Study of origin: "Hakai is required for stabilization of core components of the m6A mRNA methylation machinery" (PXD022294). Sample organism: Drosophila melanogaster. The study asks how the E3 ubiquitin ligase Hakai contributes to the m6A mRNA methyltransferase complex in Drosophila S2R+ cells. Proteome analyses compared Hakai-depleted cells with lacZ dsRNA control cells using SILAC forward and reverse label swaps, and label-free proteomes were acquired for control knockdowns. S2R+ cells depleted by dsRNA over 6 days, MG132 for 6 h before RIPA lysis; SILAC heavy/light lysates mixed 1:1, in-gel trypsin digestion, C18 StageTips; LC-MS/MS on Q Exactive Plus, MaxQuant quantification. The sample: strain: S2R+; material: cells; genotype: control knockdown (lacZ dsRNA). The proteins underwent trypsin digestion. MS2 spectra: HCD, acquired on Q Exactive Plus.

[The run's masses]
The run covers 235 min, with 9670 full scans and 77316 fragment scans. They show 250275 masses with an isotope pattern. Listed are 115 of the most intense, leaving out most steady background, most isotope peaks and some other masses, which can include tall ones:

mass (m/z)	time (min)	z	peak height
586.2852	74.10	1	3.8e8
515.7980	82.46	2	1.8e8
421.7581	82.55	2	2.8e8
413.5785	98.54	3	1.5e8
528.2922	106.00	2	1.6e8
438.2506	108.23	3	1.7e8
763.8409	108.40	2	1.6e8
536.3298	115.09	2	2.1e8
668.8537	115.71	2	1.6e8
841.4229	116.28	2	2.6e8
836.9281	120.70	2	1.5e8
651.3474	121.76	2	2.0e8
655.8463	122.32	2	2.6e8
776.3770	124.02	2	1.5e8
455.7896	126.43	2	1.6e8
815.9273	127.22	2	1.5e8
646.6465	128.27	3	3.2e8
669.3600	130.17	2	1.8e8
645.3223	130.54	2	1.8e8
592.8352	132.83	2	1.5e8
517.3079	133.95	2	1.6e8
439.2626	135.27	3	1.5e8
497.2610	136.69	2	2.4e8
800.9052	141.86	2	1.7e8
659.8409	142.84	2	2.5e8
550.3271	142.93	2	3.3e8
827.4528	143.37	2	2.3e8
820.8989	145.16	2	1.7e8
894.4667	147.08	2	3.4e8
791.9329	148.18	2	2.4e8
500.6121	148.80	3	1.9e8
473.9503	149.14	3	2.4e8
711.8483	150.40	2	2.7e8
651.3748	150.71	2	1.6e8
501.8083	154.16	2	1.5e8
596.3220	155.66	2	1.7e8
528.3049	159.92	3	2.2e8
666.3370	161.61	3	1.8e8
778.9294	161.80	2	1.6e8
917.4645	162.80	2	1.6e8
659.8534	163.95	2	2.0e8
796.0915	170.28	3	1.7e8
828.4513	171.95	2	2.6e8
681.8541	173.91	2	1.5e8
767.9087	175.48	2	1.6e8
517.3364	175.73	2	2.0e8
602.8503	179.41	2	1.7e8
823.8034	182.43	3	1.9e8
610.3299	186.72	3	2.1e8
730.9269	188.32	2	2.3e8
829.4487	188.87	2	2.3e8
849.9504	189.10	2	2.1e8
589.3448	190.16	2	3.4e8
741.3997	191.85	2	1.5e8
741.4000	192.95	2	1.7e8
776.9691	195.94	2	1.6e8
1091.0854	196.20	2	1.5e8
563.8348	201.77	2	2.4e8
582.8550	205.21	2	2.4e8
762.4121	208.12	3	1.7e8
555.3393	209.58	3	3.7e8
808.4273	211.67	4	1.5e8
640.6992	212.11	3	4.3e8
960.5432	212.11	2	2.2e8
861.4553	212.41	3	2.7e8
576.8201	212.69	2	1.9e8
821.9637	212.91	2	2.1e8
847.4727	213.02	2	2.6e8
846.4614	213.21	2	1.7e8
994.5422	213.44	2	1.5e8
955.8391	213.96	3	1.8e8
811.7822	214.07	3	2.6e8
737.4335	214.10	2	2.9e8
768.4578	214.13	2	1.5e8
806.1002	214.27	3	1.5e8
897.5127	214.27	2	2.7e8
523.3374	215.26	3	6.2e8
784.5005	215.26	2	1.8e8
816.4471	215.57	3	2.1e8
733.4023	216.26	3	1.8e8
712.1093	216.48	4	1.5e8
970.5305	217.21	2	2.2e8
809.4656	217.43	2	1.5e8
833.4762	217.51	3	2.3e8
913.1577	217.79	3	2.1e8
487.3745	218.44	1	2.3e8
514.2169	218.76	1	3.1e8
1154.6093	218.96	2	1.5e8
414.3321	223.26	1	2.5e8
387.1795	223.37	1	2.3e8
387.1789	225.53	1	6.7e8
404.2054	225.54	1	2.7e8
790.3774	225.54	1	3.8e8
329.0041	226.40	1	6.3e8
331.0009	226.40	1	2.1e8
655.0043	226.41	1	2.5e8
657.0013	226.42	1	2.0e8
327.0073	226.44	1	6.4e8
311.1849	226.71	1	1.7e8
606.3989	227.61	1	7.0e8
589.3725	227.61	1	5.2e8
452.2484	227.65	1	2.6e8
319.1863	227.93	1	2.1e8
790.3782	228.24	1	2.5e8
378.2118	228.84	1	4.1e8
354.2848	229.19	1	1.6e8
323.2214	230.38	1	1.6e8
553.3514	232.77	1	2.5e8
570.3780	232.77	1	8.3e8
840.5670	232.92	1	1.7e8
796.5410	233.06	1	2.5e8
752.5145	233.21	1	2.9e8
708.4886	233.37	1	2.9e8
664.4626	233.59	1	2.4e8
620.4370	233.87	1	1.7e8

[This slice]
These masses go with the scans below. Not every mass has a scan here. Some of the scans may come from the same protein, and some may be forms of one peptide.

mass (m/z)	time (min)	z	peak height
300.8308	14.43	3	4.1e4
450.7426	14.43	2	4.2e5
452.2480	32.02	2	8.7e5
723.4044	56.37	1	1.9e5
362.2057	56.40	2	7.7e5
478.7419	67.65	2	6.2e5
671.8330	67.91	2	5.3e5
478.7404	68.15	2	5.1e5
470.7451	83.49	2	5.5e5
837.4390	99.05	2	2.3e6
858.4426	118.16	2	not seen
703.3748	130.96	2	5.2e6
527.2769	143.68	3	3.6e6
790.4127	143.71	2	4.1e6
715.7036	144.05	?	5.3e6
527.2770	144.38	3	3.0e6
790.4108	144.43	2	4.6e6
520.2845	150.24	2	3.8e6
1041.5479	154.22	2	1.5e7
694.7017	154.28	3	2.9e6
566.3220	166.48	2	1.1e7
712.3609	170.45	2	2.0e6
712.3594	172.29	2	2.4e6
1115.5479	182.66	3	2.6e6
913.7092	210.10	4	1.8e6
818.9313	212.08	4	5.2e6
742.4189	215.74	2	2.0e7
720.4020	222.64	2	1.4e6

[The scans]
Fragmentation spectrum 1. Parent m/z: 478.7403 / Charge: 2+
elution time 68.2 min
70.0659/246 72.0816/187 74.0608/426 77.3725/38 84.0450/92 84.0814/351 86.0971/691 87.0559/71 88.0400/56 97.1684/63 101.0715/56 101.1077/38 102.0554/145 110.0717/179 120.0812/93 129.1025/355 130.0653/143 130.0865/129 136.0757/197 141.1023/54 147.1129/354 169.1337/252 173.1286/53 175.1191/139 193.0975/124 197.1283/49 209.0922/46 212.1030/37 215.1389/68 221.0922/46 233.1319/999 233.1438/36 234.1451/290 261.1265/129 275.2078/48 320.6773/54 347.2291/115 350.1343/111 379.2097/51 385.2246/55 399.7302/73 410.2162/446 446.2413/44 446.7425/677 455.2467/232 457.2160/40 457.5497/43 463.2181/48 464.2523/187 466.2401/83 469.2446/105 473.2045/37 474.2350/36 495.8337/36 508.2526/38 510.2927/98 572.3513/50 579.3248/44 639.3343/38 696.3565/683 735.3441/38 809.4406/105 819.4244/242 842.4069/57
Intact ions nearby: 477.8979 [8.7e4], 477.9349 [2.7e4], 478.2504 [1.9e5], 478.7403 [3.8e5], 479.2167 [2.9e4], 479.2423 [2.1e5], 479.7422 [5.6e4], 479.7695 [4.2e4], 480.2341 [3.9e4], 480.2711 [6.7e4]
Best candidate: M(+15.99)IGEYISK (secure)
From: Golgi-specific brefeldin A-resistance guanine nucleotide exchange factor 1 (garz, A1Z8W8)
Identified fragments: 84.05 is imm. E-H2O, 84.08 is imm. K-NH3, 86.10 is imm. L/I, 101.11 is imm. K, 102.06 is imm. E, 129.10 is y1-H2O, 130.09 is y1-NH3, 136.08 is imm. Y, 147.11 is y1, 197.13 is b2-CH4SO, 233.13 is a2, 234.15 is y2, 261.13 is b2, 347.23 is y3, 350.13 is internal GEY, 446.74 is prec-CH4SO++, 463.22 is internal IGEY, 510.29 is y4, 639.33 is y5, 696.36 is y6, 809.44 is y7

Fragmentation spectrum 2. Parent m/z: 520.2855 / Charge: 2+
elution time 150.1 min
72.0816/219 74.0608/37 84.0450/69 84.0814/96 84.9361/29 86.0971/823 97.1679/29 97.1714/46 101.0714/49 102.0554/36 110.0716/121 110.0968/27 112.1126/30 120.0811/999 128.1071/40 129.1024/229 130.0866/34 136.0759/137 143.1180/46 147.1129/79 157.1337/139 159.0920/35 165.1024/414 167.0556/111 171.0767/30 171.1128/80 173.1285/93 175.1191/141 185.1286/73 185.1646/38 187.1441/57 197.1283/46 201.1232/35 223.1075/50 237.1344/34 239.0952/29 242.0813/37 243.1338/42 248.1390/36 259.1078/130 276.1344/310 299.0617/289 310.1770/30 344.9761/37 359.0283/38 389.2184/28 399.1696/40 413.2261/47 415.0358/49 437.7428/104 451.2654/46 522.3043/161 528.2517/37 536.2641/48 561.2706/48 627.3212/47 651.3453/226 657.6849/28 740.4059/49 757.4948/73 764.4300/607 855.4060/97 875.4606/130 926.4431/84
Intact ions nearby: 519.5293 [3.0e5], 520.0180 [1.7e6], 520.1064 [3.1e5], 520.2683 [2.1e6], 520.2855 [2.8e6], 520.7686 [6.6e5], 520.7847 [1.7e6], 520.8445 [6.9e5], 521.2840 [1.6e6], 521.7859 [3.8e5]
Best candidate: FQLEAYLR (probable)
From: Golgi-specific brefeldin A-resistance guanine nucleotide exchange factor 1 (garz, A1Z8W8)
Identified fragments: 84.05 is imm. E-H2O, 86.10 is imm. L/I, 101.07 is imm. Q, 102.06 is imm. E, 120.08 is imm. F, 136.08 is imm. Y, 175.12 is y1, 243.13 is internal LE, 248.14 is a2, 259.11 is b2-NH3, 276.13 is b2, 389.22 is b3, 437.74 is y7-H2O++, 451.27 is y3, 522.30 is y4, 651.35 is y5, 764.43 is y6, 875.46 is y7-NH3

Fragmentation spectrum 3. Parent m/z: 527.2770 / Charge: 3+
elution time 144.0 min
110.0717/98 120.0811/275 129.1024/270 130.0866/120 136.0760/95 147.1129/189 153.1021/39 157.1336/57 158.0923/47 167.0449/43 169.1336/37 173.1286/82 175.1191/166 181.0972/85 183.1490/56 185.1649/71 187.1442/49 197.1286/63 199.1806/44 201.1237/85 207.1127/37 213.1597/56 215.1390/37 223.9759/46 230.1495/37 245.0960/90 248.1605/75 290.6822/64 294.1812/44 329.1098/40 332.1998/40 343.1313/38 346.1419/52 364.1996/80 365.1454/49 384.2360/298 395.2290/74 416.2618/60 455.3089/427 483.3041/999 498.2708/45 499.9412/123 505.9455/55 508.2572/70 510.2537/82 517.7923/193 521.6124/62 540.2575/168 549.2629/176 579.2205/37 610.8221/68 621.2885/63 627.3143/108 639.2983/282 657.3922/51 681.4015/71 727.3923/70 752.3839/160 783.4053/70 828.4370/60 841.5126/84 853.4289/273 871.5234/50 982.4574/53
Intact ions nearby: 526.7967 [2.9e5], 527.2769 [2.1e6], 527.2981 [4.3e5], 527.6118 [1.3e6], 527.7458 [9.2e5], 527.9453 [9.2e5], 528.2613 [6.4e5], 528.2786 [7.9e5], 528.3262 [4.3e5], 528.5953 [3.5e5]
Best candidate: RLNVPM(+15.99)TLEDFTK (secure)
From: Golgi-specific brefeldin A-resistance guanine nucleotide exchange factor 1 (garz, A1Z8W8)
Identified fragments: 120.08 is imm. F, 129.10 is y1-H2O, 130.09 is y1-NH3, 147.11 is y1, 169.13 is internal VP-CO, 187.14 is internal TL-CO, 197.13 is internal VP, 215.14 is internal TL, 230.15 is y2-H2O, 245.10 is internal PM(+15.99), 248.16 is y2, 290.68 is b5++, 346.14 is internal PM(+15.99)T, 364.20 is b6++, 384.24 is b3, 395.23 is y3, 455.31 is a4, 483.30 is b4, 505.95 is prec-CH4SO+++, 510.25 is y4, 540.26 is y9-H2O++, 549.26 is y9++, 621.29 is y5-H2O, 639.30 is y5, 727.39 is b6, 752.38 is y6, 828.44 is b7, 853.43 is y7, 982.46 is y8-H2O

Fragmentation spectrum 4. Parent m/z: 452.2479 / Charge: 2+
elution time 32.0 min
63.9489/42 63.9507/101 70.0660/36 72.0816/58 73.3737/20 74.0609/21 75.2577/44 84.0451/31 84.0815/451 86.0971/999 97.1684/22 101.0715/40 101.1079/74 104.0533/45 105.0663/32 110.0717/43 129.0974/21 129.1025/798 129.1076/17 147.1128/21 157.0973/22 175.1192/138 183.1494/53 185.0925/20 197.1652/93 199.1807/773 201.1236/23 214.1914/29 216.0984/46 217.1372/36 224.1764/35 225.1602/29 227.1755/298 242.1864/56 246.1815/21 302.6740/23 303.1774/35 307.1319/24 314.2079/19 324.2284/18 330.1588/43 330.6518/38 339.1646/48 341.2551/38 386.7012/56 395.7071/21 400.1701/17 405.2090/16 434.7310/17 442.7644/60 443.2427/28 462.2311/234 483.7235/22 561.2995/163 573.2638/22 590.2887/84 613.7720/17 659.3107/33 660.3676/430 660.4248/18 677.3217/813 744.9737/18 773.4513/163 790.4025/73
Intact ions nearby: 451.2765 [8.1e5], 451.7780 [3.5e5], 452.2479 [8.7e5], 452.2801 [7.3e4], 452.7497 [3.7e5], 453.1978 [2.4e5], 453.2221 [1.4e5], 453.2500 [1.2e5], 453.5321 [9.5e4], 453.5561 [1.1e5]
Best candidate: LLSQGTER (secure)
From: Golgi-specific brefeldin A-resistance guanine nucleotide exchange factor 1 (garz, A1Z8W8)
Identified fragments: 74.06 is imm. T, 84.05 is imm. E-H2O, 86.10 is imm. L/I, 101.07 is imm. Q, 175.12 is y1, 199.18 is a2, 201.12 is internal LS, 216.10 is internal SQ, 227.18 is b2, 314.21 is b3, 330.16 is y6-H2O++, 330.65 is y6-NH3++, 339.16 is y6++, 386.70 is y7-H2O++, 395.71 is y7++, 405.21 is y3, 443.24 is prec-H2O++, 462.23 is y4, 573.26 is y5-NH3, 590.29 is y5, 659.31 is y6-H2O, 677.32 is y6, 790.40 is y7

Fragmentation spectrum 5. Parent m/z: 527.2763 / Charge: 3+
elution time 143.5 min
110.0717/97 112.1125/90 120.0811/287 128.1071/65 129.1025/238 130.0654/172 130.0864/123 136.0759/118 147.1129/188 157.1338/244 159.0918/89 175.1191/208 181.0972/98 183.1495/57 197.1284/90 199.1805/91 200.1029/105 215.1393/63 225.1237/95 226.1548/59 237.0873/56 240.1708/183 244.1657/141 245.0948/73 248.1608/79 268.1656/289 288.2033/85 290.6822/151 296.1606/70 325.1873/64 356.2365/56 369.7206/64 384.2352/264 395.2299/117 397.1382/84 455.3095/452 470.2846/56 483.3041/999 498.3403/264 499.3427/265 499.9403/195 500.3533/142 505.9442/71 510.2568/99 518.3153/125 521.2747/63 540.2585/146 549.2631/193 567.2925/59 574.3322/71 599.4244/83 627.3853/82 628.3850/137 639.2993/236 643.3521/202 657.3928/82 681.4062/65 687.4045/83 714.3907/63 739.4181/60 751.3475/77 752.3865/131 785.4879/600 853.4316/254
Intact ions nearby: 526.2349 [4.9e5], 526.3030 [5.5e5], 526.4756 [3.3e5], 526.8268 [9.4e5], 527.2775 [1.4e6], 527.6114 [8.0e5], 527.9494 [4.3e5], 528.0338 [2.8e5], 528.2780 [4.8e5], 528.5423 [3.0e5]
The same precursor as scan 3 and at about the same time. The peaks in common include that scan's y1, y2, y3, y4, y5, y6, y7 and y9++.
Best candidate: RLNVPM(+15.99)TLEDFTK (secure)
From: Golgi-specific brefeldin A-resistance guanine nucleotide exchange factor 1 (garz, A1Z8W8)
Identified fragments: 120.08 is imm. F, 129.10 is y1-H2O, 130.09 is y1-NH3, 147.11 is y1, 248.16 is y2, 290.68 is b5++, 384.24 is b3, 395.23 is y3, 455.31 is a4, 483.30 is b4, 505.94 is prec-CH4SO+++, 510.26 is y4, 521.27 is prec-H2O+++, 540.26 is y9-H2O++, 549.26 is y9++, 639.30 is y5, 752.39 is y6, 853.43 is y7

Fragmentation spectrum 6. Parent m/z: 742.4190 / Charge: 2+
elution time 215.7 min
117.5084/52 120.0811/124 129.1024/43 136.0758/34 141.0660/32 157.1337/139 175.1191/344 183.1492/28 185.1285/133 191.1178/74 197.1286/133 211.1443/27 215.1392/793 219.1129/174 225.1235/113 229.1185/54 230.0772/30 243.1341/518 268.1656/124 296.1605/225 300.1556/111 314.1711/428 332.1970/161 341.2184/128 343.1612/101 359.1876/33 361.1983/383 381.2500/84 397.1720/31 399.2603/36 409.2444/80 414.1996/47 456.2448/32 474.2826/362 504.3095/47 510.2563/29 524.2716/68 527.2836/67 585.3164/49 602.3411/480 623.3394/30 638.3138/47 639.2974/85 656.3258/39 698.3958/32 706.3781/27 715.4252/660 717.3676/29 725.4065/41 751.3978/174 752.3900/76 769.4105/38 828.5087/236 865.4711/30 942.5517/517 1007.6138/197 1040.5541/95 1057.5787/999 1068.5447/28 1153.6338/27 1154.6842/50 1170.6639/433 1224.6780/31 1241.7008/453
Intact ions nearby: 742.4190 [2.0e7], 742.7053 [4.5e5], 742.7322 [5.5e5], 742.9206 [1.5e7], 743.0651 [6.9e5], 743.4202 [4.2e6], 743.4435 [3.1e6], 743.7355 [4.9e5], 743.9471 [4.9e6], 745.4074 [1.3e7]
Best candidate: ELALDNLLQLWR (secure)
From: Golgi-specific brefeldin A-resistance guanine nucleotide exchange factor 1 (garz, A1Z8W8)
Identified fragments: 157.13 is internal LA-CO, 175.12 is y1, 185.13 is internal LA, 215.14 is a2, 225.12 is b2-H2O, 229.12 is internal LD, 230.08 is internal DN, 243.13 is b2, 296.16 is b3-H2O, 300.16 is internal ALD, 314.17 is b3, 341.22 is internal NLL, 343.16 is internal LDN, 361.20 is y2, 409.24 is b4-H2O, 414.20 is internal ALDN, 456.24 is internal LDNL, 474.28 is y3, 524.27 is b5-H2O, 585.32 is y4-NH3, 602.34 is y4, 638.31 is b6-H2O, 639.30 is b6-NH3, 656.33 is b6, 698.40 is y5-NH3, 715.43 is y5, 751.40 is b7-H2O, 752.39 is b7-NH3, 769.41 is b7, 828.51 is y6, 865.47 is b8-NH3, 942.55 is y7, 1040.55 is y8-NH3, 1057.58 is y8, 1153.63 is y9-NH3, 1170.66 is y9, 1224.68 is y10-NH3, 1241.70 is y10

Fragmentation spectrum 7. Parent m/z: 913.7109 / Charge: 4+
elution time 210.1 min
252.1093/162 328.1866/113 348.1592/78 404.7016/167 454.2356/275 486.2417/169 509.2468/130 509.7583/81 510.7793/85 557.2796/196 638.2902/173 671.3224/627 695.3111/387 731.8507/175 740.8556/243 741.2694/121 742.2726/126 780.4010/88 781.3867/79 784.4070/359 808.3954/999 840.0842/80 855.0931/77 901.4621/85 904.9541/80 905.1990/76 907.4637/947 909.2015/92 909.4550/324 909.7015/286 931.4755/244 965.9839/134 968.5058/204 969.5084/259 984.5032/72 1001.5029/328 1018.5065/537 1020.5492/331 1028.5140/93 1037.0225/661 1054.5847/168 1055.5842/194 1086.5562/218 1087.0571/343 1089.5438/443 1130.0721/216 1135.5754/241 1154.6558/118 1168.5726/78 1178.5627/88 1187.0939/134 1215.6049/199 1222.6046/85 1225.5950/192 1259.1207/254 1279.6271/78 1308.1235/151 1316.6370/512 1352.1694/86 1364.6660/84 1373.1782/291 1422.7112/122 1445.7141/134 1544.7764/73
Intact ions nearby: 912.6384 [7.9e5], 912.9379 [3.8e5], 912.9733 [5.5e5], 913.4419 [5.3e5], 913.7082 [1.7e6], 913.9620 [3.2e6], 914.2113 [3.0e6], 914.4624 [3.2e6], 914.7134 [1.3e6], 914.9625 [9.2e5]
Best candidate: HNSGLEGIVIDSGNSVAAEEKVENIASFINASSHR (probable)
From: Golgi-specific brefeldin A-resistance guanine nucleotide exchange factor 1 (garz, A1Z8W8)
Identified fragments: 252.11 is b2, 328.19 is internal VID, 348.16 is b7++, 404.70 is b8++, 454.24 is b9++, 486.24 is y4, 509.25 is b5, 509.76 is y9++, 510.78 is b10++, 557.28 is y5, 638.29 is b6, 671.32 is y6, 695.31 is b7, 731.85 is b15-H2O++, 740.86 is b15++, 780.40 is a8, 781.39 is b16-H2O++, 784.41 is y7, 808.40 is b8, 855.09 is b25+++, 901.46 is y16++, 907.46 is b9, 909.20 is prec-H2O++++, 909.46 is prec-NH3++++, 909.70 is prec-NH3++++ isotope, 931.48 is y8, 965.98 is y17++, 1001.50 is y18++, 1018.51 is y9, 1020.55 is b10, 1028.51 is y19-NH3++, 1037.02 is y19++, 1086.56 is y20++, 1087.06 is y20++ isotope, 1089.54 is y10, 1130.07 is y21++, 1135.58 is b11, 1168.57 is b23++, 1187.09 is y22++, 1215.60 is y23++, 1222.60 is b12, 1225.60 is b24++, 1259.12 is y24++, 1279.63 is b13, 1308.12 is y25-NH3++, 1316.64 is y25++, 1352.17 is b27-H2O++, 1364.67 is y26-NH3++, 1373.18 is y26++, 1422.71 is y27++, 1445.71 is y13, 1544.78 is y14

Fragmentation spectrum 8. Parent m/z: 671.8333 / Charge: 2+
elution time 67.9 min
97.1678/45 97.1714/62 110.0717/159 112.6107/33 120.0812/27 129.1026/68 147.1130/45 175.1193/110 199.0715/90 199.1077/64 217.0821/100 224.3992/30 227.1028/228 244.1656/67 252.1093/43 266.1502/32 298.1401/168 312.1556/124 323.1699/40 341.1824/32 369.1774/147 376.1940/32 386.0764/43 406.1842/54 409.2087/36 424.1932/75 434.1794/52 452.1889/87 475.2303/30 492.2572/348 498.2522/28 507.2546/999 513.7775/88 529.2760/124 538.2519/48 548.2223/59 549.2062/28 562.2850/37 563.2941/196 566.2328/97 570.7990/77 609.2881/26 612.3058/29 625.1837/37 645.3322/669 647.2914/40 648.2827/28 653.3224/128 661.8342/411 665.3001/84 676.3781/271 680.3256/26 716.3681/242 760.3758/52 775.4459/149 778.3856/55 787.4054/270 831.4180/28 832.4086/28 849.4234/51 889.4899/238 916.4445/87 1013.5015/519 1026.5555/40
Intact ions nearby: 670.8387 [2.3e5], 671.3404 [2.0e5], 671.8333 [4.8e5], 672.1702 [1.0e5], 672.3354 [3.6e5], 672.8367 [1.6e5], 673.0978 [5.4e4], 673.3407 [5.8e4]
Best candidate: ESLPEAAPATGGSR (secure)
From: Golgi-specific brefeldin A-resistance guanine nucleotide exchange factor 1 (garz, A1Z8W8)
Identified fragments: 175.12 is y1, 199.07 is b2-H2O, 199.11 is internal PE-CO, 217.08 is b2, 227.10 is internal PE, 298.14 is internal PEA, 312.16 is b3-H2O, 323.17 is y7++, 341.18 is internal APAT, 369.18 is internal PEAA, 376.19 is y4, 409.21 is b4-H2O, 498.25 is y11-H2O++, 507.25 is y11++, 538.25 is b5-H2O, 609.29 is b6-H2O, 645.33 is y7, 680.33 is b7-H2O, 716.37 is y8, 787.41 is y9, 916.44 is y10, 1013.50 is y11

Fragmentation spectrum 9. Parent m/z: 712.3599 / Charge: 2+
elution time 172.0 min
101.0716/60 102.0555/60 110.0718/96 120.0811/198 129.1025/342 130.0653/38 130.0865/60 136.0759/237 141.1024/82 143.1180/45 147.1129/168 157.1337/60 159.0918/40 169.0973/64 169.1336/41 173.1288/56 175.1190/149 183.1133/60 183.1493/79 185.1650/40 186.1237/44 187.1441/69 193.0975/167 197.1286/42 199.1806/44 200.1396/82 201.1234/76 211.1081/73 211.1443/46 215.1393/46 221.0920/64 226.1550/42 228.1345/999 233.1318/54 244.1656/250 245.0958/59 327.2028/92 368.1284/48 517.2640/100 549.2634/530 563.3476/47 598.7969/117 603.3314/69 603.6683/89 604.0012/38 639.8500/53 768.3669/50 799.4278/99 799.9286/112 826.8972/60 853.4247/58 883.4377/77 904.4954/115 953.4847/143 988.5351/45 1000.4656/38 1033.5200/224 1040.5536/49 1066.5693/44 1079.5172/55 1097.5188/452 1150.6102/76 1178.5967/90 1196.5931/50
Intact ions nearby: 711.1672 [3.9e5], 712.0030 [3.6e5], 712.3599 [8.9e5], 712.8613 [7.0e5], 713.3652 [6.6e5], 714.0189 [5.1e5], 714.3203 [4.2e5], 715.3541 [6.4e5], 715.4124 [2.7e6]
Compared with scan 5, this peptide measures about 156.10 Da lighter. Recurring here: that scan's y1, y7 and y9++. Shifted by that mass: scan 5's b3 to 228.13 (b2 here), b4 to 327.20 (b3 here).
Best candidate: LNVPM(+15.99)TLEDFTK (probable)
From: Golgi-specific brefeldin A-resistance guanine nucleotide exchange factor 1 (garz, A1Z8W8)
Identified fragments: 102.06 is imm. E, 120.08 is imm. F, 129.10 is y1-H2O, 130.09 is y1-NH3, 147.11 is y1, 169.13 is internal VP-CO, 187.14 is internal TL-CO, 197.13 is internal VP, 200.14 is a2, 211.11 is b2-NH3, 215.14 is internal TL, 228.13 is b2, 245.10 is internal PM(+15.99), 327.20 is b3, 517.26 is y9-CH4SO++, 549.26 is y9++, 598.80 is y10++, 853.42 is y7, 1000.47 is y8, 1033.52 is y9-CH4SO, 1079.52 is y9-H2O, 1097.52 is y9, 1196.59 is y10

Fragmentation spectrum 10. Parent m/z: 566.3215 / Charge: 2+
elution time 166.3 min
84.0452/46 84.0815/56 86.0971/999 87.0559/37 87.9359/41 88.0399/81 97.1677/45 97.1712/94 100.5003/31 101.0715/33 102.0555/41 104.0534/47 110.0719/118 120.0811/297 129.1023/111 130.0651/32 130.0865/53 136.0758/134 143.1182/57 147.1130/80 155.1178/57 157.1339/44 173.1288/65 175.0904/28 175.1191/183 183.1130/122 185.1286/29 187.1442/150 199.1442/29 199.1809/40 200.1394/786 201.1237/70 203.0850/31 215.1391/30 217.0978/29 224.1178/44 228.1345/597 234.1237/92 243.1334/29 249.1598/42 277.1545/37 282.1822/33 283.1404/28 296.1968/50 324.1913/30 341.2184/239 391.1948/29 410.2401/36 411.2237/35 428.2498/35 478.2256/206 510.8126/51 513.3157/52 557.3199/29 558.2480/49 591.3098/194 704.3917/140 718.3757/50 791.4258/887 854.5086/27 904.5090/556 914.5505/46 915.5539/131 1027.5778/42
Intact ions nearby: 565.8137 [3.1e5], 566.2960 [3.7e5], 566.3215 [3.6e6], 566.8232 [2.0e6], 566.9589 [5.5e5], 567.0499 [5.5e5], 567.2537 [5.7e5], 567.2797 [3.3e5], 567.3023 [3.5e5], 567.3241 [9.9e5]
Best candidate: NLISLLSSER (secure)
From: Golgi-specific brefeldin A-resistance guanine nucleotide exchange factor 1 (garz, A1Z8W8)
Identified fragments: 84.05 is imm. E-H2O, 86.10 is imm. L/I, 87.06 is a1, 102.06 is imm. E, 173.13 is internal IS-CO, 175.12 is y1, 183.11 is internal IS-H2O, 200.14 is a2, 201.12 is internal IS, 228.13 is b2, 324.19 is b3-NH3, 341.22 is b3, 391.19 is y3, 410.24 is b4-H2O, 411.22 is b4-NH3, 428.25 is b4, 478.23 is y4, 557.32 is prec-H2O++, 591.31 is y5, 704.39 is y6, 791.43 is y7, 904.51 is y8

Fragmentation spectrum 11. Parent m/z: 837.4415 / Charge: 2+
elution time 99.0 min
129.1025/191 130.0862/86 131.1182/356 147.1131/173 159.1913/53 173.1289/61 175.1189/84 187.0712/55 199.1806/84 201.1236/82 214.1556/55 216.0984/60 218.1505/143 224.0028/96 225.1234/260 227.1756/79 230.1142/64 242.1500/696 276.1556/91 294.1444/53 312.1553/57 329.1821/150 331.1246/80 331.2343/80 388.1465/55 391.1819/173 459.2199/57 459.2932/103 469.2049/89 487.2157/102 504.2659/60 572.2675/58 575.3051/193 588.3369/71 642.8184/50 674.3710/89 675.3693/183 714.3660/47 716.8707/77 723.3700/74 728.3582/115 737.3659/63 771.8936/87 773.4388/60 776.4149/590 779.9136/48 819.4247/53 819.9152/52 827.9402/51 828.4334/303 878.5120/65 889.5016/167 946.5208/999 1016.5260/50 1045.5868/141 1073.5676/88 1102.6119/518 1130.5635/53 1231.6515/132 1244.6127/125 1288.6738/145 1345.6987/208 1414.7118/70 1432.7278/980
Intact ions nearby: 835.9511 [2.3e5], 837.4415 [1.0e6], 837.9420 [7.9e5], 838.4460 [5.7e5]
Best candidate: LQSGGEGVGITSEQLAK (secure)
From: Golgi-specific brefeldin A-resistance guanine nucleotide exchange factor 1 (garz, A1Z8W8)
Identified fragments: 129.10 is y1-H2O, 130.09 is y1-NH3, 147.11 is y1, 187.07 is internal GE, 201.12 is y2-NH3, 214.16 is a2, 216.10 is internal QS, 218.15 is y2, 225.12 is b2-NH3, 242.15 is b2, 312.16 is b3-NH3, 329.18 is b3, 331.12 is internal SGGE, 331.23 is y3, 459.29 is y4, 572.27 is b6, 588.34 is y5, 675.37 is y6, 716.87 is y15++, 728.36 is b8, 771.89 is y16-H2O++, 776.41 is y7, 828.43 is prec-H2O++, 889.50 is y8, 946.52 is y9, 1045.59 is y10, 1102.61 is y11, 1231.65 is y12, 1288.67 is y13, 1345.70 is y14, 1414.71 is y15-H2O, 1432.73 is y15

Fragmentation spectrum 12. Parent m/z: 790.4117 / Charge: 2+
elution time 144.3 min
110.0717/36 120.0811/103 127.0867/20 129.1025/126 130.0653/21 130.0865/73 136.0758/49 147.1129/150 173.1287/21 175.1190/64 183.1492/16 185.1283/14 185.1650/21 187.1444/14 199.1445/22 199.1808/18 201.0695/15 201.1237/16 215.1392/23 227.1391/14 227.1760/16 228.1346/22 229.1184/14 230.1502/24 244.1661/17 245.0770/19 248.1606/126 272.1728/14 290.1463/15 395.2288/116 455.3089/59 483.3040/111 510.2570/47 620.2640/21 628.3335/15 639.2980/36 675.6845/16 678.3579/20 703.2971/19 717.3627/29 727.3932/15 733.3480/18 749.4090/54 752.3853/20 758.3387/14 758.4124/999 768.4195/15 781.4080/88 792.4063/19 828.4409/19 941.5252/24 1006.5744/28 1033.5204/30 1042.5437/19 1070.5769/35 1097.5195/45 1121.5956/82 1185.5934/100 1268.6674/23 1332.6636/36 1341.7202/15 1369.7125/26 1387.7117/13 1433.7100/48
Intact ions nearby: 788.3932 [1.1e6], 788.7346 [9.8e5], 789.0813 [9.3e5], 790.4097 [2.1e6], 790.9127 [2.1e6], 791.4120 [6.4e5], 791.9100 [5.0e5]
The same neutral mass as scan 3, at another charge and at about the same time. The peaks in common include that scan's b6, b7, y1, y2, y3, y4, y5 and y6.
Best candidate: RLNVPM(+15.99)TLEDFTK (secure)
From: Golgi-specific brefeldin A-resistance guanine nucleotide exchange factor 1 (garz, A1Z8W8)
Identified fragments: 120.08 is imm. F, 129.10 is y1-H2O, 130.09 is y1-NH3, 147.11 is y1, 230.15 is y2-H2O, 248.16 is y2, 395.23 is y3, 455.31 is a4, 483.30 is b4, 510.26 is y4, 639.30 is y5, 703.30 is internal PM(+15.99)TLED, 717.36 is b12++, 727.39 is b6, 752.39 is y6, 758.41 is prec-CH4SO++, 781.41 is prec-H2O++, 828.44 is b7, 941.53 is b8, 1006.57 is b9-CH4SO, 1033.52 is y9-CH4SO, 1070.58 is b9, 1097.52 is y9, 1121.60 is b10-CH4SO, 1185.59 is b10, 1268.67 is b11-CH4SO, 1332.66 is b11, 1369.71 is b12-CH4SO, 1433.71 is b12

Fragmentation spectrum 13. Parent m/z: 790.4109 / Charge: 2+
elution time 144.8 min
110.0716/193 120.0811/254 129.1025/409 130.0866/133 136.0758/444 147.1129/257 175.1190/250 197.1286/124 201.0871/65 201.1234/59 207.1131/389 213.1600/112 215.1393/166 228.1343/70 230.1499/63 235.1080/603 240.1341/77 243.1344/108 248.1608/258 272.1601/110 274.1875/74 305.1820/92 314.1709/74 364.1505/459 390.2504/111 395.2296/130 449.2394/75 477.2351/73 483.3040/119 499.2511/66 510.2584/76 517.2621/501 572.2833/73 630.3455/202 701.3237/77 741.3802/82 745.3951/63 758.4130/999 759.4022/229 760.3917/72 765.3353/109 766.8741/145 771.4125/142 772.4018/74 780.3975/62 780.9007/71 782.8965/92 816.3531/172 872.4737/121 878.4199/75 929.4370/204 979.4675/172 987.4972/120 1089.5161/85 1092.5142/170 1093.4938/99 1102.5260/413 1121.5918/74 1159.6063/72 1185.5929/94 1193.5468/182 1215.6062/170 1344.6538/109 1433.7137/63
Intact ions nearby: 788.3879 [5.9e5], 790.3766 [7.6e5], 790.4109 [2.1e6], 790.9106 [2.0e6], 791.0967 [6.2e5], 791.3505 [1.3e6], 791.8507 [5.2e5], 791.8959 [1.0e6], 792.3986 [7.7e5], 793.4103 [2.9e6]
Same neutral mass as scan 5, at another charge. The peaks in common include that scan's b4, y1, y2, y3 and y4.
Best candidate: RLNVPM(+15.99)TLEDFTK (probable)
From: Golgi-specific brefeldin A-resistance guanine nucleotide exchange factor 1 (garz, A1Z8W8)
Identified fragments: 120.08 is imm. F, 129.10 is y1-H2O, 130.09 is y1-NH3, 147.11 is y1, 230.15 is y2-H2O, 248.16 is y2, 395.23 is y3, 483.30 is b4, 510.26 is y4, 758.41 is prec-CH4SO++, 1121.59 is b10-CH4SO, 1185.59 is b10, 1433.71 is b12
Another precursor seems to contribute: SGNETYLDEYFSR [z=2] - 175.12 is y1, 572.28 is y4, 701.32 is y5, 816.35 is y6, 929.44 is y7, 1193.55 is y9

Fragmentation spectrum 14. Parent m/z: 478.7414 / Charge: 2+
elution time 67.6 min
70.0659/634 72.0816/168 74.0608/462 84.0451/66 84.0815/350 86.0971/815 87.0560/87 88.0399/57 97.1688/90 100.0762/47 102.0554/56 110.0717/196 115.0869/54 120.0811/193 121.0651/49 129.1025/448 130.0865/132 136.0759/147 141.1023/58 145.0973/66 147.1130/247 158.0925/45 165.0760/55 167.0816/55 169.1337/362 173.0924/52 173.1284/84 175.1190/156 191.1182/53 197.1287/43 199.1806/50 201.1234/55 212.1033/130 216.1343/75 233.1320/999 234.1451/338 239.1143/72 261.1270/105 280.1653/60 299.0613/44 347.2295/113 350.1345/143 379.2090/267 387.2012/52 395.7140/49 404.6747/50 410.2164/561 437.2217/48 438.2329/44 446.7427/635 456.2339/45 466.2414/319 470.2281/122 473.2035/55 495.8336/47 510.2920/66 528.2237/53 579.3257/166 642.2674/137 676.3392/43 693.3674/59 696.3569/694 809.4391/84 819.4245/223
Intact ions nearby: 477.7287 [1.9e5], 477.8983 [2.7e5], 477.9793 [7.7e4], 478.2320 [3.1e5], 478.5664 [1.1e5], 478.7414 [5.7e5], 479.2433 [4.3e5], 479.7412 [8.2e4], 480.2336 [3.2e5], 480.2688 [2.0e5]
The same precursor as scan 1. The peaks in common include scan 1's b2, y1, y2, y3, y4, y6 and y7.
Best candidate: M(+15.99)IGEYISK (secure)
From: Golgi-specific brefeldin A-resistance guanine nucleotide exchange factor 1 (garz, A1Z8W8)
Identified fragments: 84.05 is imm. E-H2O, 84.08 is imm. K-NH3, 86.10 is imm. L/I, 102.06 is imm. E, 129.10 is y1-H2O, 130.09 is y1-NH3, 136.08 is imm. Y, 147.11 is y1, 197.13 is b2-CH4SO, 216.13 is y2-H2O, 233.13 is a2, 234.15 is y2, 261.13 is b2, 347.23 is y3, 350.13 is internal GEY, 446.74 is prec-CH4SO++, 470.23 is prec-NH3++, 510.29 is y4, 696.36 is y6, 809.44 is y7
Another precursor seems to contribute: ATM(+15.99)HANPNLSGFR [z=3] - 173.09 is b2, 175.12 is y1, 379.21 is y3, 466.24 is y4, 528.22 is b5, 579.33 is y5, 642.27 is b6, 693.37 is y6

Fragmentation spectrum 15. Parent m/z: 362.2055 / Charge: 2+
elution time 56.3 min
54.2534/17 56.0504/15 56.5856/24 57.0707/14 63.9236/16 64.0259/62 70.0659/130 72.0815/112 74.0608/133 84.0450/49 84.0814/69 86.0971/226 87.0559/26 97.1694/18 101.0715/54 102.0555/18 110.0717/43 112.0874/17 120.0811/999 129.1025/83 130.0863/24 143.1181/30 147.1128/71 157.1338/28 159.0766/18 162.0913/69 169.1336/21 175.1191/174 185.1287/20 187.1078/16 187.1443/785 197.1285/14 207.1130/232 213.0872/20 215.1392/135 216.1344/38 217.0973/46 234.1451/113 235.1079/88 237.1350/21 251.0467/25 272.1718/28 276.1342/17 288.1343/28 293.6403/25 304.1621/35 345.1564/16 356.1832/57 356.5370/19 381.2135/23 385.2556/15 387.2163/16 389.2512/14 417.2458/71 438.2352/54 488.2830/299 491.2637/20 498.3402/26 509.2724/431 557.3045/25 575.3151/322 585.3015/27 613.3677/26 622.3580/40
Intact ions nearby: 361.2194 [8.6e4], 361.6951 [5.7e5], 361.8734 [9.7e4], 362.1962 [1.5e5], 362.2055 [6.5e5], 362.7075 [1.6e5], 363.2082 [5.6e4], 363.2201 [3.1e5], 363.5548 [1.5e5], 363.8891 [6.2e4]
Best candidate: TLAGFSK (secure)
From: Golgi-specific brefeldin A-resistance guanine nucleotide exchange factor 1 (garz, A1Z8W8)
Identified fragments: 74.06 is a1, 84.08 is imm. K-NH3, 86.10 is imm. L/I, 120.08 is imm. F, 129.10 is y1-H2O, 130.09 is y1-NH3, 147.11 is y1, 157.13 is internal LA-CO, 185.13 is internal LA, 187.14 is a2, 197.13 is b2-H2O, 207.11 is internal FS-CO, 215.14 is b2, 216.13 is y2-H2O, 217.10 is internal FS-H2O, 234.15 is y2, 235.11 is internal FS, 276.13 is internal AGF, 381.21 is y3, 438.24 is y4, 491.26 is y5-H2O, 509.27 is y5, 622.36 is y6

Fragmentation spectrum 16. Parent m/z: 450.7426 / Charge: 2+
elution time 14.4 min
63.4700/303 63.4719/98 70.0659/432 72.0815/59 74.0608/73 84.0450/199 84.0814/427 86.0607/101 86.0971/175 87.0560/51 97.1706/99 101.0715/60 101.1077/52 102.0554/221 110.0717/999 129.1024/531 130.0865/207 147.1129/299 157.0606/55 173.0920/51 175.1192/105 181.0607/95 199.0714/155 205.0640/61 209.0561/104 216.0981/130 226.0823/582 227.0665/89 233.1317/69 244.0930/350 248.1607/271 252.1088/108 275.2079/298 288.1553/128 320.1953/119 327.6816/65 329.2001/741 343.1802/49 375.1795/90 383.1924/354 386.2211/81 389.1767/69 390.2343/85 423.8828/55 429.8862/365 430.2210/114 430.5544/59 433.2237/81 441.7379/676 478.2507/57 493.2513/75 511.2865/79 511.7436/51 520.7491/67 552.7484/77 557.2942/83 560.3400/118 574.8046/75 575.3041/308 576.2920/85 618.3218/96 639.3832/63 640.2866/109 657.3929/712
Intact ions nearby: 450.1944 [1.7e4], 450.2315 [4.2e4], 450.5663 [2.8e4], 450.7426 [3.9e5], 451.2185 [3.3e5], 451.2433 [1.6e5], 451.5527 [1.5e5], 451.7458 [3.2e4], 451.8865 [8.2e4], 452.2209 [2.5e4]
Best candidate: ENPGLDKK (secure)
From: Golgi-specific brefeldin A-resistance guanine nucleotide exchange factor 1 (garz, A1Z8W8)
Identified fragments: 70.07 is imm. P, 84.05 is imm. E-H2O, 84.08 is imm. K-NH3, 86.10 is imm. L/I, 87.06 is imm. N, 101.11 is imm. K, 102.06 is a1, 129.10 is y1-H2O, 130.09 is y1-NH3, 147.11 is y1, 216.10 is a2, 226.08 is b2-H2O, 227.07 is b2-NH3, 244.09 is b2, 275.21 is y2, 320.20 is y6-H2O++, 329.20 is y6++, 383.19 is internal PGLD, 386.22 is y7++, 390.23 is y3, 441.74 is prec-H2O++, 511.29 is internal PGLDK, 560.34 is y5, 639.38 is y6-H2O, 657.39 is y6
Another precursor seems to contribute: HNQIM(+15.99)HPTETK [z=3] - 248.16 is y2, 252.11 is b2, 478.25 is y4, 493.25 is b4, 575.30 is y5, 640.29 is b5

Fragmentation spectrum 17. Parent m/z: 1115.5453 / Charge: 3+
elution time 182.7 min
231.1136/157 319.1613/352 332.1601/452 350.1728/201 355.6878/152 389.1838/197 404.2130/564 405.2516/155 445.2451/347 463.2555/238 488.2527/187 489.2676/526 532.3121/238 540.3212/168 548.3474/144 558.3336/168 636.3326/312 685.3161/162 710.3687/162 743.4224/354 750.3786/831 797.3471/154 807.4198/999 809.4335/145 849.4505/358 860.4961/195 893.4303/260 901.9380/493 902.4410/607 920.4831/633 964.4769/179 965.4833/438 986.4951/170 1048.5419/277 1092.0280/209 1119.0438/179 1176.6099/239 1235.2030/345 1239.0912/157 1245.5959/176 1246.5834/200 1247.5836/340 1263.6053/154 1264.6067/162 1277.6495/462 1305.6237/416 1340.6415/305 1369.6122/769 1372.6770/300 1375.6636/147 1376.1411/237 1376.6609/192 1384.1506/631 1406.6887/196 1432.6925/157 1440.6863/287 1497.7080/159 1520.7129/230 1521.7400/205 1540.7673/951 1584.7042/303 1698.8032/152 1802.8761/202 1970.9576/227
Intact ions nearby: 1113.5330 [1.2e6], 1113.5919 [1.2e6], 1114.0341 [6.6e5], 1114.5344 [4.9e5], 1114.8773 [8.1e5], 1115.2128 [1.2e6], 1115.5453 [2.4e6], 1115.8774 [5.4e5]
Best candidate: FTTLLSSVEQHEPAPANNETQQAVNFGLN(+0.98)GK at M+2 (probable)
From: Golgi-specific brefeldin A-resistance guanine nucleotide exchange factor 1 (garz, A1Z8W8)
Identified fragments: 231.11 is b2-H2O, 319.16 is y3, 332.16 is b3-H2O, 350.17 is b3, 445.25 is b4-H2O, 463.26 is b4, 489.27 is y5, 558.33 is b5-H2O, 636.33 is y6, 750.38 is y7, 849.45 is y8, 893.43 is y17-NH3++, 901.94 is y17++, 902.44 is y17++ isotope, 920.48 is y9, 1048.54 is y10, 1119.04 is y21++, 1176.61 is y11, 1239.09 is b23-NH3++, 1277.65 is y12, 1340.64 is y25++, 1372.68 is b12, 1384.15 is y26++, 1406.69 is y13, 1440.69 is y27++, 1540.77 is b14, 1802.88 is y17, 1970.96 is y19

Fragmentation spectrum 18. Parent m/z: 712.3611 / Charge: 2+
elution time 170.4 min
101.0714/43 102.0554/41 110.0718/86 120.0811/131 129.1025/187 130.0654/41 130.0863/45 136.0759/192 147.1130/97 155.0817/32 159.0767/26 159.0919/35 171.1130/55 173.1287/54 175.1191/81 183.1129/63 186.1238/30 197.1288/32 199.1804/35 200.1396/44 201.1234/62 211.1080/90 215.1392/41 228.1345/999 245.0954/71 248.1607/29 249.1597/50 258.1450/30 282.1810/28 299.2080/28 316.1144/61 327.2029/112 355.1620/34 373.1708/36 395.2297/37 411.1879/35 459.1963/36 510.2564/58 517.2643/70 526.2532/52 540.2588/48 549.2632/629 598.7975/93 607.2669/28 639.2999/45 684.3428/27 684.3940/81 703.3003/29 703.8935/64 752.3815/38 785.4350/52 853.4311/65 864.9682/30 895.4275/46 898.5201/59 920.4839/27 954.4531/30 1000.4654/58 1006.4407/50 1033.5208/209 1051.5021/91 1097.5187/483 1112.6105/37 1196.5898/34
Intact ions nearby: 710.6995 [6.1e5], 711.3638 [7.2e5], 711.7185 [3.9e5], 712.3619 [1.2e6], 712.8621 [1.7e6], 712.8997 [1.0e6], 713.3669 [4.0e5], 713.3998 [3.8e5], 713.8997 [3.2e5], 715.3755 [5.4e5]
The same precursor as scan 9, but 2 min earlier. Recurring here: scan 9's b3, y1, y7, y8, y9, y9++, y10 and y10++.
Best candidate: LNVPM(+15.99)TLEDFTK (secure)
From: Golgi-specific brefeldin A-resistance guanine nucleotide exchange factor 1 (garz, A1Z8W8)
Identified fragments: 102.06 is imm. E, 120.08 is imm. F, 129.10 is y1-H2O, 130.09 is y1-NH3, 147.11 is y1, 197.13 is internal VP, 200.14 is a2, 211.11 is b2-NH3, 215.14 is internal TL, 228.13 is b2, 245.10 is internal PM(+15.99), 248.16 is y2, 299.21 is a3, 327.20 is b3, 395.23 is y3, 510.26 is y4, 517.26 is y9-CH4SO++, 540.26 is y9-H2O++, 549.26 is y9++, 598.80 is y10++, 639.30 is y5, 703.30 is internal PM(+15.99)TLED, 752.38 is y6, 853.43 is y7, 1000.47 is y8, 1033.52 is y9-CH4SO, 1097.52 is y9, 1196.59 is y10

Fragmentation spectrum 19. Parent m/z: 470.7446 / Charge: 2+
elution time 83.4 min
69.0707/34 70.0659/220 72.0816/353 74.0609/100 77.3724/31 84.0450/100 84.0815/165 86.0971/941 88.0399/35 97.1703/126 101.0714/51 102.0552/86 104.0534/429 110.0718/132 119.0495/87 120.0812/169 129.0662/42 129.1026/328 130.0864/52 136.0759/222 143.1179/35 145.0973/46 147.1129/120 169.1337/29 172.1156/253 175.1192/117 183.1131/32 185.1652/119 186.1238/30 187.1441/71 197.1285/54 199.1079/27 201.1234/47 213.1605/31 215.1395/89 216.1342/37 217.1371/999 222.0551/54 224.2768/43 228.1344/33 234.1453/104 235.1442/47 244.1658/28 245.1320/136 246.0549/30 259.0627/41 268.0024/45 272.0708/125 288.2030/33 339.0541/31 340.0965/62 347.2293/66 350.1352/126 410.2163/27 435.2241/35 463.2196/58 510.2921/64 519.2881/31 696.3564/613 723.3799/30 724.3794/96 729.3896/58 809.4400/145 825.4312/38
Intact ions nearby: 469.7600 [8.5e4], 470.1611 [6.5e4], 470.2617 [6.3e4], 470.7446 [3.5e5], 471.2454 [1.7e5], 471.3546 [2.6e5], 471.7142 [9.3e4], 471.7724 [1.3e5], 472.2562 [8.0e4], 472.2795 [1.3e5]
Against scan 1, the neutral mass is about 15.99 Da lighter. The peaks in common include scan 1's y1, y2, y3, y4, y6 and y7. Moved by the same mass: scan 1's b2 to 245.13.
Best candidate: MIGEYISK (secure)
From: Golgi-specific brefeldin A-resistance guanine nucleotide exchange factor 1 (garz, A1Z8W8)
Identified fragments: 84.05 is imm. E-H2O, 84.08 is imm. K-NH3, 86.10 is imm. L/I, 102.06 is imm. E, 104.05 is imm. M, 129.10 is y1-H2O, 130.09 is y1-NH3, 136.08 is imm. Y, 147.11 is y1, 183.11 is internal IS-H2O, 201.12 is internal IS, 216.13 is y2-H2O, 217.14 is a2, 234.15 is y2, 245.13 is b2, 347.23 is y3, 350.14 is internal GEY, 463.22 is internal IGEY, 510.29 is y4, 696.36 is y6, 809.44 is y7

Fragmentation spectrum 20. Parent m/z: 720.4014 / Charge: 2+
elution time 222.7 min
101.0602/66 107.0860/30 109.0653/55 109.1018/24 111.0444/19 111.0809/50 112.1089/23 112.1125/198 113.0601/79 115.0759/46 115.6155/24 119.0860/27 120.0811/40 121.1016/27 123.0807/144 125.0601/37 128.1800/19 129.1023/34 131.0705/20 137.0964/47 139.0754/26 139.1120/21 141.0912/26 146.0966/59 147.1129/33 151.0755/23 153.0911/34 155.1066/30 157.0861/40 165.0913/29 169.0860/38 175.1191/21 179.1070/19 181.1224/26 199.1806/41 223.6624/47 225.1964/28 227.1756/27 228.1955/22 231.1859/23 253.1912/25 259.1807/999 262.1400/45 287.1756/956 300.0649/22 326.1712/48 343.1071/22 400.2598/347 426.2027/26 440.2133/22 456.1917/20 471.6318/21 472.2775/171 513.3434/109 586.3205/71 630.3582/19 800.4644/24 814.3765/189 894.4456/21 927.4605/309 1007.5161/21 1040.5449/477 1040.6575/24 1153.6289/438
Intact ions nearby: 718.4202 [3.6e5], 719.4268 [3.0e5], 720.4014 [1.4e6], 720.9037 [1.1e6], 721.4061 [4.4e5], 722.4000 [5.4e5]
Best candidate: (+26.02)-FLIILC(+125.05)NPLDK (favoured)
From: Golgi-specific brefeldin A-resistance guanine nucleotide exchange factor 1 (garz, A1Z8W8), if the peptide is right
Identified fragments: 120.08 is imm. F, 129.10 is y1-H2O, 146.10 is a1, 147.11 is y1, 199.18 is internal LI-CO, 227.18 is internal LI, 259.18 is a2, 262.14 is y2, 287.18 is b2, 326.17 is internal PLD, 343.11 is internal C(+125.05)N, 400.26 is b3, 440.21 is internal NPLD, 456.19 is internal LC(+125.05)N, 472.28 is y4, 513.34 is b4, 586.32 is y5, 814.38 is y6, 927.46 is y7, 1040.54 is y8, 1153.63 is y9

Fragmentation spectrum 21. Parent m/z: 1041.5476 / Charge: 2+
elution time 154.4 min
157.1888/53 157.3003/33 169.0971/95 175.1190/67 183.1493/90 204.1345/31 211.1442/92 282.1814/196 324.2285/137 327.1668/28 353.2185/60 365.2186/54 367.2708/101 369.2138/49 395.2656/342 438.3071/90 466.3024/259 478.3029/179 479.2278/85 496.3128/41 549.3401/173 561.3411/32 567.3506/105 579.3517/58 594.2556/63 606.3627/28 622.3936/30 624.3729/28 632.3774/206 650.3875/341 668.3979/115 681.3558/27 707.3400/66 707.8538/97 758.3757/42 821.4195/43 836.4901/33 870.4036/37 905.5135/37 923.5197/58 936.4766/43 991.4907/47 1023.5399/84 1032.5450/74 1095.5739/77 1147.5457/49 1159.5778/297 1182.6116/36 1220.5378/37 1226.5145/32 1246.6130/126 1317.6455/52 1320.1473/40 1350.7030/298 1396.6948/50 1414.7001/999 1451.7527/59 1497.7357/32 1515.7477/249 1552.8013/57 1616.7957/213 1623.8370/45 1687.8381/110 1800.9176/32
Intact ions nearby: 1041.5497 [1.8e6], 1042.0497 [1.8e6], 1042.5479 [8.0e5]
Best candidate: APILATTPASPAGNILDM(+15.99)QGK (secure)
From: Golgi-specific brefeldin A-resistance guanine nucleotide exchange factor 1 (garz, A1Z8W8)
Identified fragments: 169.10 is b2, 183.15 is internal PI-CO, 204.13 is y2, 211.14 is internal PI, 282.18 is b3, 324.23 is internal PIL, 327.17 is internal ASPA, 367.27 is a4, 395.27 is b4, 438.31 is a5, 466.30 is b5, 479.23 is y4, 496.31 is internal PILAT, 549.34 is b6-H2O, 567.35 is b6, 594.26 is y5, 650.39 is b7-H2O, 668.40 is b7, 707.34 is y6, 707.85 is y14++, 758.38 is y15++, 836.49 is b9, 905.51 is b10-H2O, 923.52 is b10, 991.49 is y9, 1032.55 is prec-H2O++, 1095.57 is y11-CH4SO, 1159.58 is y11, 1182.61 is y12-CH4SO, 1246.61 is y12, 1317.65 is y13, 1350.70 is y14-CH4SO, 1396.69 is y14-H2O, 1414.70 is y14, 1451.75 is y15-CH4SO, 1497.74 is y15-H2O, 1515.75 is y15, 1552.80 is y16-CH4SO, 1616.80 is y16, 1623.84 is y17-CH4SO, 1687.84 is y17, 1800.92 is y18

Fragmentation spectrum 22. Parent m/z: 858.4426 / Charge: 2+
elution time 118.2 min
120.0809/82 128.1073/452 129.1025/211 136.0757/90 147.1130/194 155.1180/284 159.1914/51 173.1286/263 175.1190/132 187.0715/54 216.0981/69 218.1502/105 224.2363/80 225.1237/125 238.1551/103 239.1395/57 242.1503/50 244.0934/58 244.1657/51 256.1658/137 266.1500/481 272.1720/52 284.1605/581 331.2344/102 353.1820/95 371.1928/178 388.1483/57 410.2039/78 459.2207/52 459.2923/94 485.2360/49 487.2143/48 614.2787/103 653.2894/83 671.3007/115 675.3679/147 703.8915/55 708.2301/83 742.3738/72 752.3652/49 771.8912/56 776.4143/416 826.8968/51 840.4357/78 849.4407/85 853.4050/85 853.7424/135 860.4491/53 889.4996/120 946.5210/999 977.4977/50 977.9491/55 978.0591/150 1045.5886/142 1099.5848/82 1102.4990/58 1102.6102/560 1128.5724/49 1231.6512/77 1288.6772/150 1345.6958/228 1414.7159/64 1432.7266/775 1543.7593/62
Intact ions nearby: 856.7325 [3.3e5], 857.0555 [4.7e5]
Relative to scan 11, the neutral mass is about 42.00 Da heavier. Shared peaks include scan 11's y8, y9, y10, y11, y12, y13, y14 and y15. Shifted by that mass: that scan's b2 to 284.16, b3 to 371.19, b6 to 614.28.
Best candidate: (+42.01)-LQSGGEGVGITSEQLAK (favoured)
From: Golgi-specific brefeldin A-resistance guanine nucleotide exchange factor 1 (garz, A1Z8W8), if the peptide is right
Identified fragments: 128.11 is a1, 129.10 is y1-H2O, 147.11 is y1, 187.07 is internal GE, 216.10 is internal QS, 218.15 is y2, 242.15 is internal QL, 244.09 is internal GGE, 256.17 is a2, 266.15 is b2-H2O, 284.16 is b2, 331.23 is y3, 353.18 is b3-H2O, 371.19 is b3, 410.20 is b4-H2O, 459.29 is y4, 485.24 is b5, 614.28 is b6, 653.29 is b7-H2O, 671.30 is b7, 675.37 is y6, 752.37 is b8-H2O, 771.89 is y16-H2O++, 776.41 is y7, 849.44 is prec-H2O++, 889.50 is y8, 946.52 is y9, 1045.59 is y10, 1102.61 is y11, 1231.65 is y12, 1288.68 is y13, 1345.70 is y14, 1414.72 is y15-H2O, 1432.73 is y15, 1543.76 is y16-NH3

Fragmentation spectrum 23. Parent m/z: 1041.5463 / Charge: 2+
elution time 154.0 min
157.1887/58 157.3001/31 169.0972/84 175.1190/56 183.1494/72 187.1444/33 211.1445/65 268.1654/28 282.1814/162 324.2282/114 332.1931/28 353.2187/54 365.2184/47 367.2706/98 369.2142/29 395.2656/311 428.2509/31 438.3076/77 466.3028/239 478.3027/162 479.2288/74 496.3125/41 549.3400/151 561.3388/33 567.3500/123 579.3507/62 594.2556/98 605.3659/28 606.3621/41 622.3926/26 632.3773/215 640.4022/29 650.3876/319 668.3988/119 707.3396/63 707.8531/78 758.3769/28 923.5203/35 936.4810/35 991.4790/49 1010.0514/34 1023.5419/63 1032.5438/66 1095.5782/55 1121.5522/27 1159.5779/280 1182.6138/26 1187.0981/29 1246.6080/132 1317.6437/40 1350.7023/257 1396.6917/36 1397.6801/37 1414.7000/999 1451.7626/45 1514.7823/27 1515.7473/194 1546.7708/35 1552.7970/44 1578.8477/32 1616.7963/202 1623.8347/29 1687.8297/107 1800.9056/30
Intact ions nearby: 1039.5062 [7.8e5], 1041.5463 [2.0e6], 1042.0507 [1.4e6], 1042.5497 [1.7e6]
Same precursor as scan 21 and at about the same time. The peaks in common include scan 21's y13, y14, y14++, y15, y15++, y16, y17 and y18.
Best candidate: APILATTPASPAGNILDM(+15.99)QGK (secure)
From: Golgi-specific brefeldin A-resistance guanine nucleotide exchange factor 1 (garz, A1Z8W8)
Identified fragments: 169.10 is b2, 183.15 is internal PI-CO, 211.14 is internal PI, 282.18 is b3, 324.23 is internal PIL, 332.19 is y3, 367.27 is a4, 395.27 is b4, 438.31 is a5, 466.30 is b5, 479.23 is y4, 496.31 is internal PILAT, 549.34 is b6-H2O, 567.35 is b6, 594.26 is y5, 640.40 is a7, 650.39 is b7-H2O, 668.40 is b7, 707.34 is y6, 707.85 is y14++, 758.38 is y15++, 923.52 is b10, 991.48 is y9, 1032.54 is prec-H2O++, 1095.58 is y11-CH4SO, 1159.58 is y11, 1182.61 is y12-CH4SO, 1246.61 is y12, 1317.64 is y13, 1350.70 is y14-CH4SO, 1396.69 is y14-H2O, 1397.68 is y14-NH3, 1414.70 is y14, 1515.75 is y15, 1552.80 is y16-CH4SO, 1616.80 is y16, 1623.83 is y17-CH4SO, 1687.83 is y17, 1800.91 is y18

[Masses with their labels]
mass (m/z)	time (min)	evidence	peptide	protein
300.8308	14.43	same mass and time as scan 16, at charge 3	ENPGLDKK	garz
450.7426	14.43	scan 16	ENPGLDKK	garz
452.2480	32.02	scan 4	LLSQGTER	garz
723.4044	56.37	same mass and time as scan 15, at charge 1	TLAGFSK	garz
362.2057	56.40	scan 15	TLAGFSK	garz
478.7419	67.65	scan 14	M(+15.99)IGEYISK	garz
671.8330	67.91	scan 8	ESLPEAAPATGGSR	garz
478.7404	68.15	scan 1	M(+15.99)IGEYISK	garz
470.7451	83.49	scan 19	MIGEYISK	garz
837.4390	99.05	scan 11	LQSGGEGVGITSEQLAK	garz
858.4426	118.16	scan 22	(+42.01)-LQSGGEGVGITSEQLAK (uncertain)	garz, if the peptide is right
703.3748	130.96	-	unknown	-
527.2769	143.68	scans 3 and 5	RLNVPM(+15.99)TLEDFTK	garz
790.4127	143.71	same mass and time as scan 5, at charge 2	RLNVPM(+15.99)TLEDFTK	garz
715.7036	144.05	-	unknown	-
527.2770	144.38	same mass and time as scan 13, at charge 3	RLNVPM(+15.99)TLEDFTK	garz
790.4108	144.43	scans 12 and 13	RLNVPM(+15.99)TLEDFTK	garz
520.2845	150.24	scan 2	FQLEAYLR	garz
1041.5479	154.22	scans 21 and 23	APILATTPASPAGNILDM(+15.99)QGK	garz
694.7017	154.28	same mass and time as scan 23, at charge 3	APILATTPASPAGNILDM(+15.99)QGK	garz
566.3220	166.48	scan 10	NLISLLSSER	garz
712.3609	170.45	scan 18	LNVPM(+15.99)TLEDFTK	garz
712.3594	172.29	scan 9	LNVPM(+15.99)TLEDFTK	garz
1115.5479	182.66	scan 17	FTTLLSSVEQHEPAPANNETQQAVNFGLN(+0.98)GK at M+2	garz
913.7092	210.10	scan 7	HNSGLEGIVIDSGNSVAAEEKVENIASFINASSHR	garz
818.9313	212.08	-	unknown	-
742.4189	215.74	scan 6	ELALDNLLQLWR	garz
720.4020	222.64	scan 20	(+26.02)-FLIILC(+125.05)NPLDK (uncertain)	garz, if the peptide is right

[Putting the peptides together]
- Scans 1, 2, 3, 4, 5, 6, 7, 8, 9, 10, 11, 12, 13, 14, 15, 16, 17, 18, 19, 21 and 23: 14 peptides of Golgi-specific brefeldin A-resistance guanine nucleotide exchange factor 1 (garz, A1Z8W8). These scans cover residues 266-286, 426-435, 459-466, 485-496, 569-582, 586-620, 623-639, 646-653, 686-701, 790-802, 899-905 and 929-959 of its 1983 residues. Scans 20 and 22 may belong here too.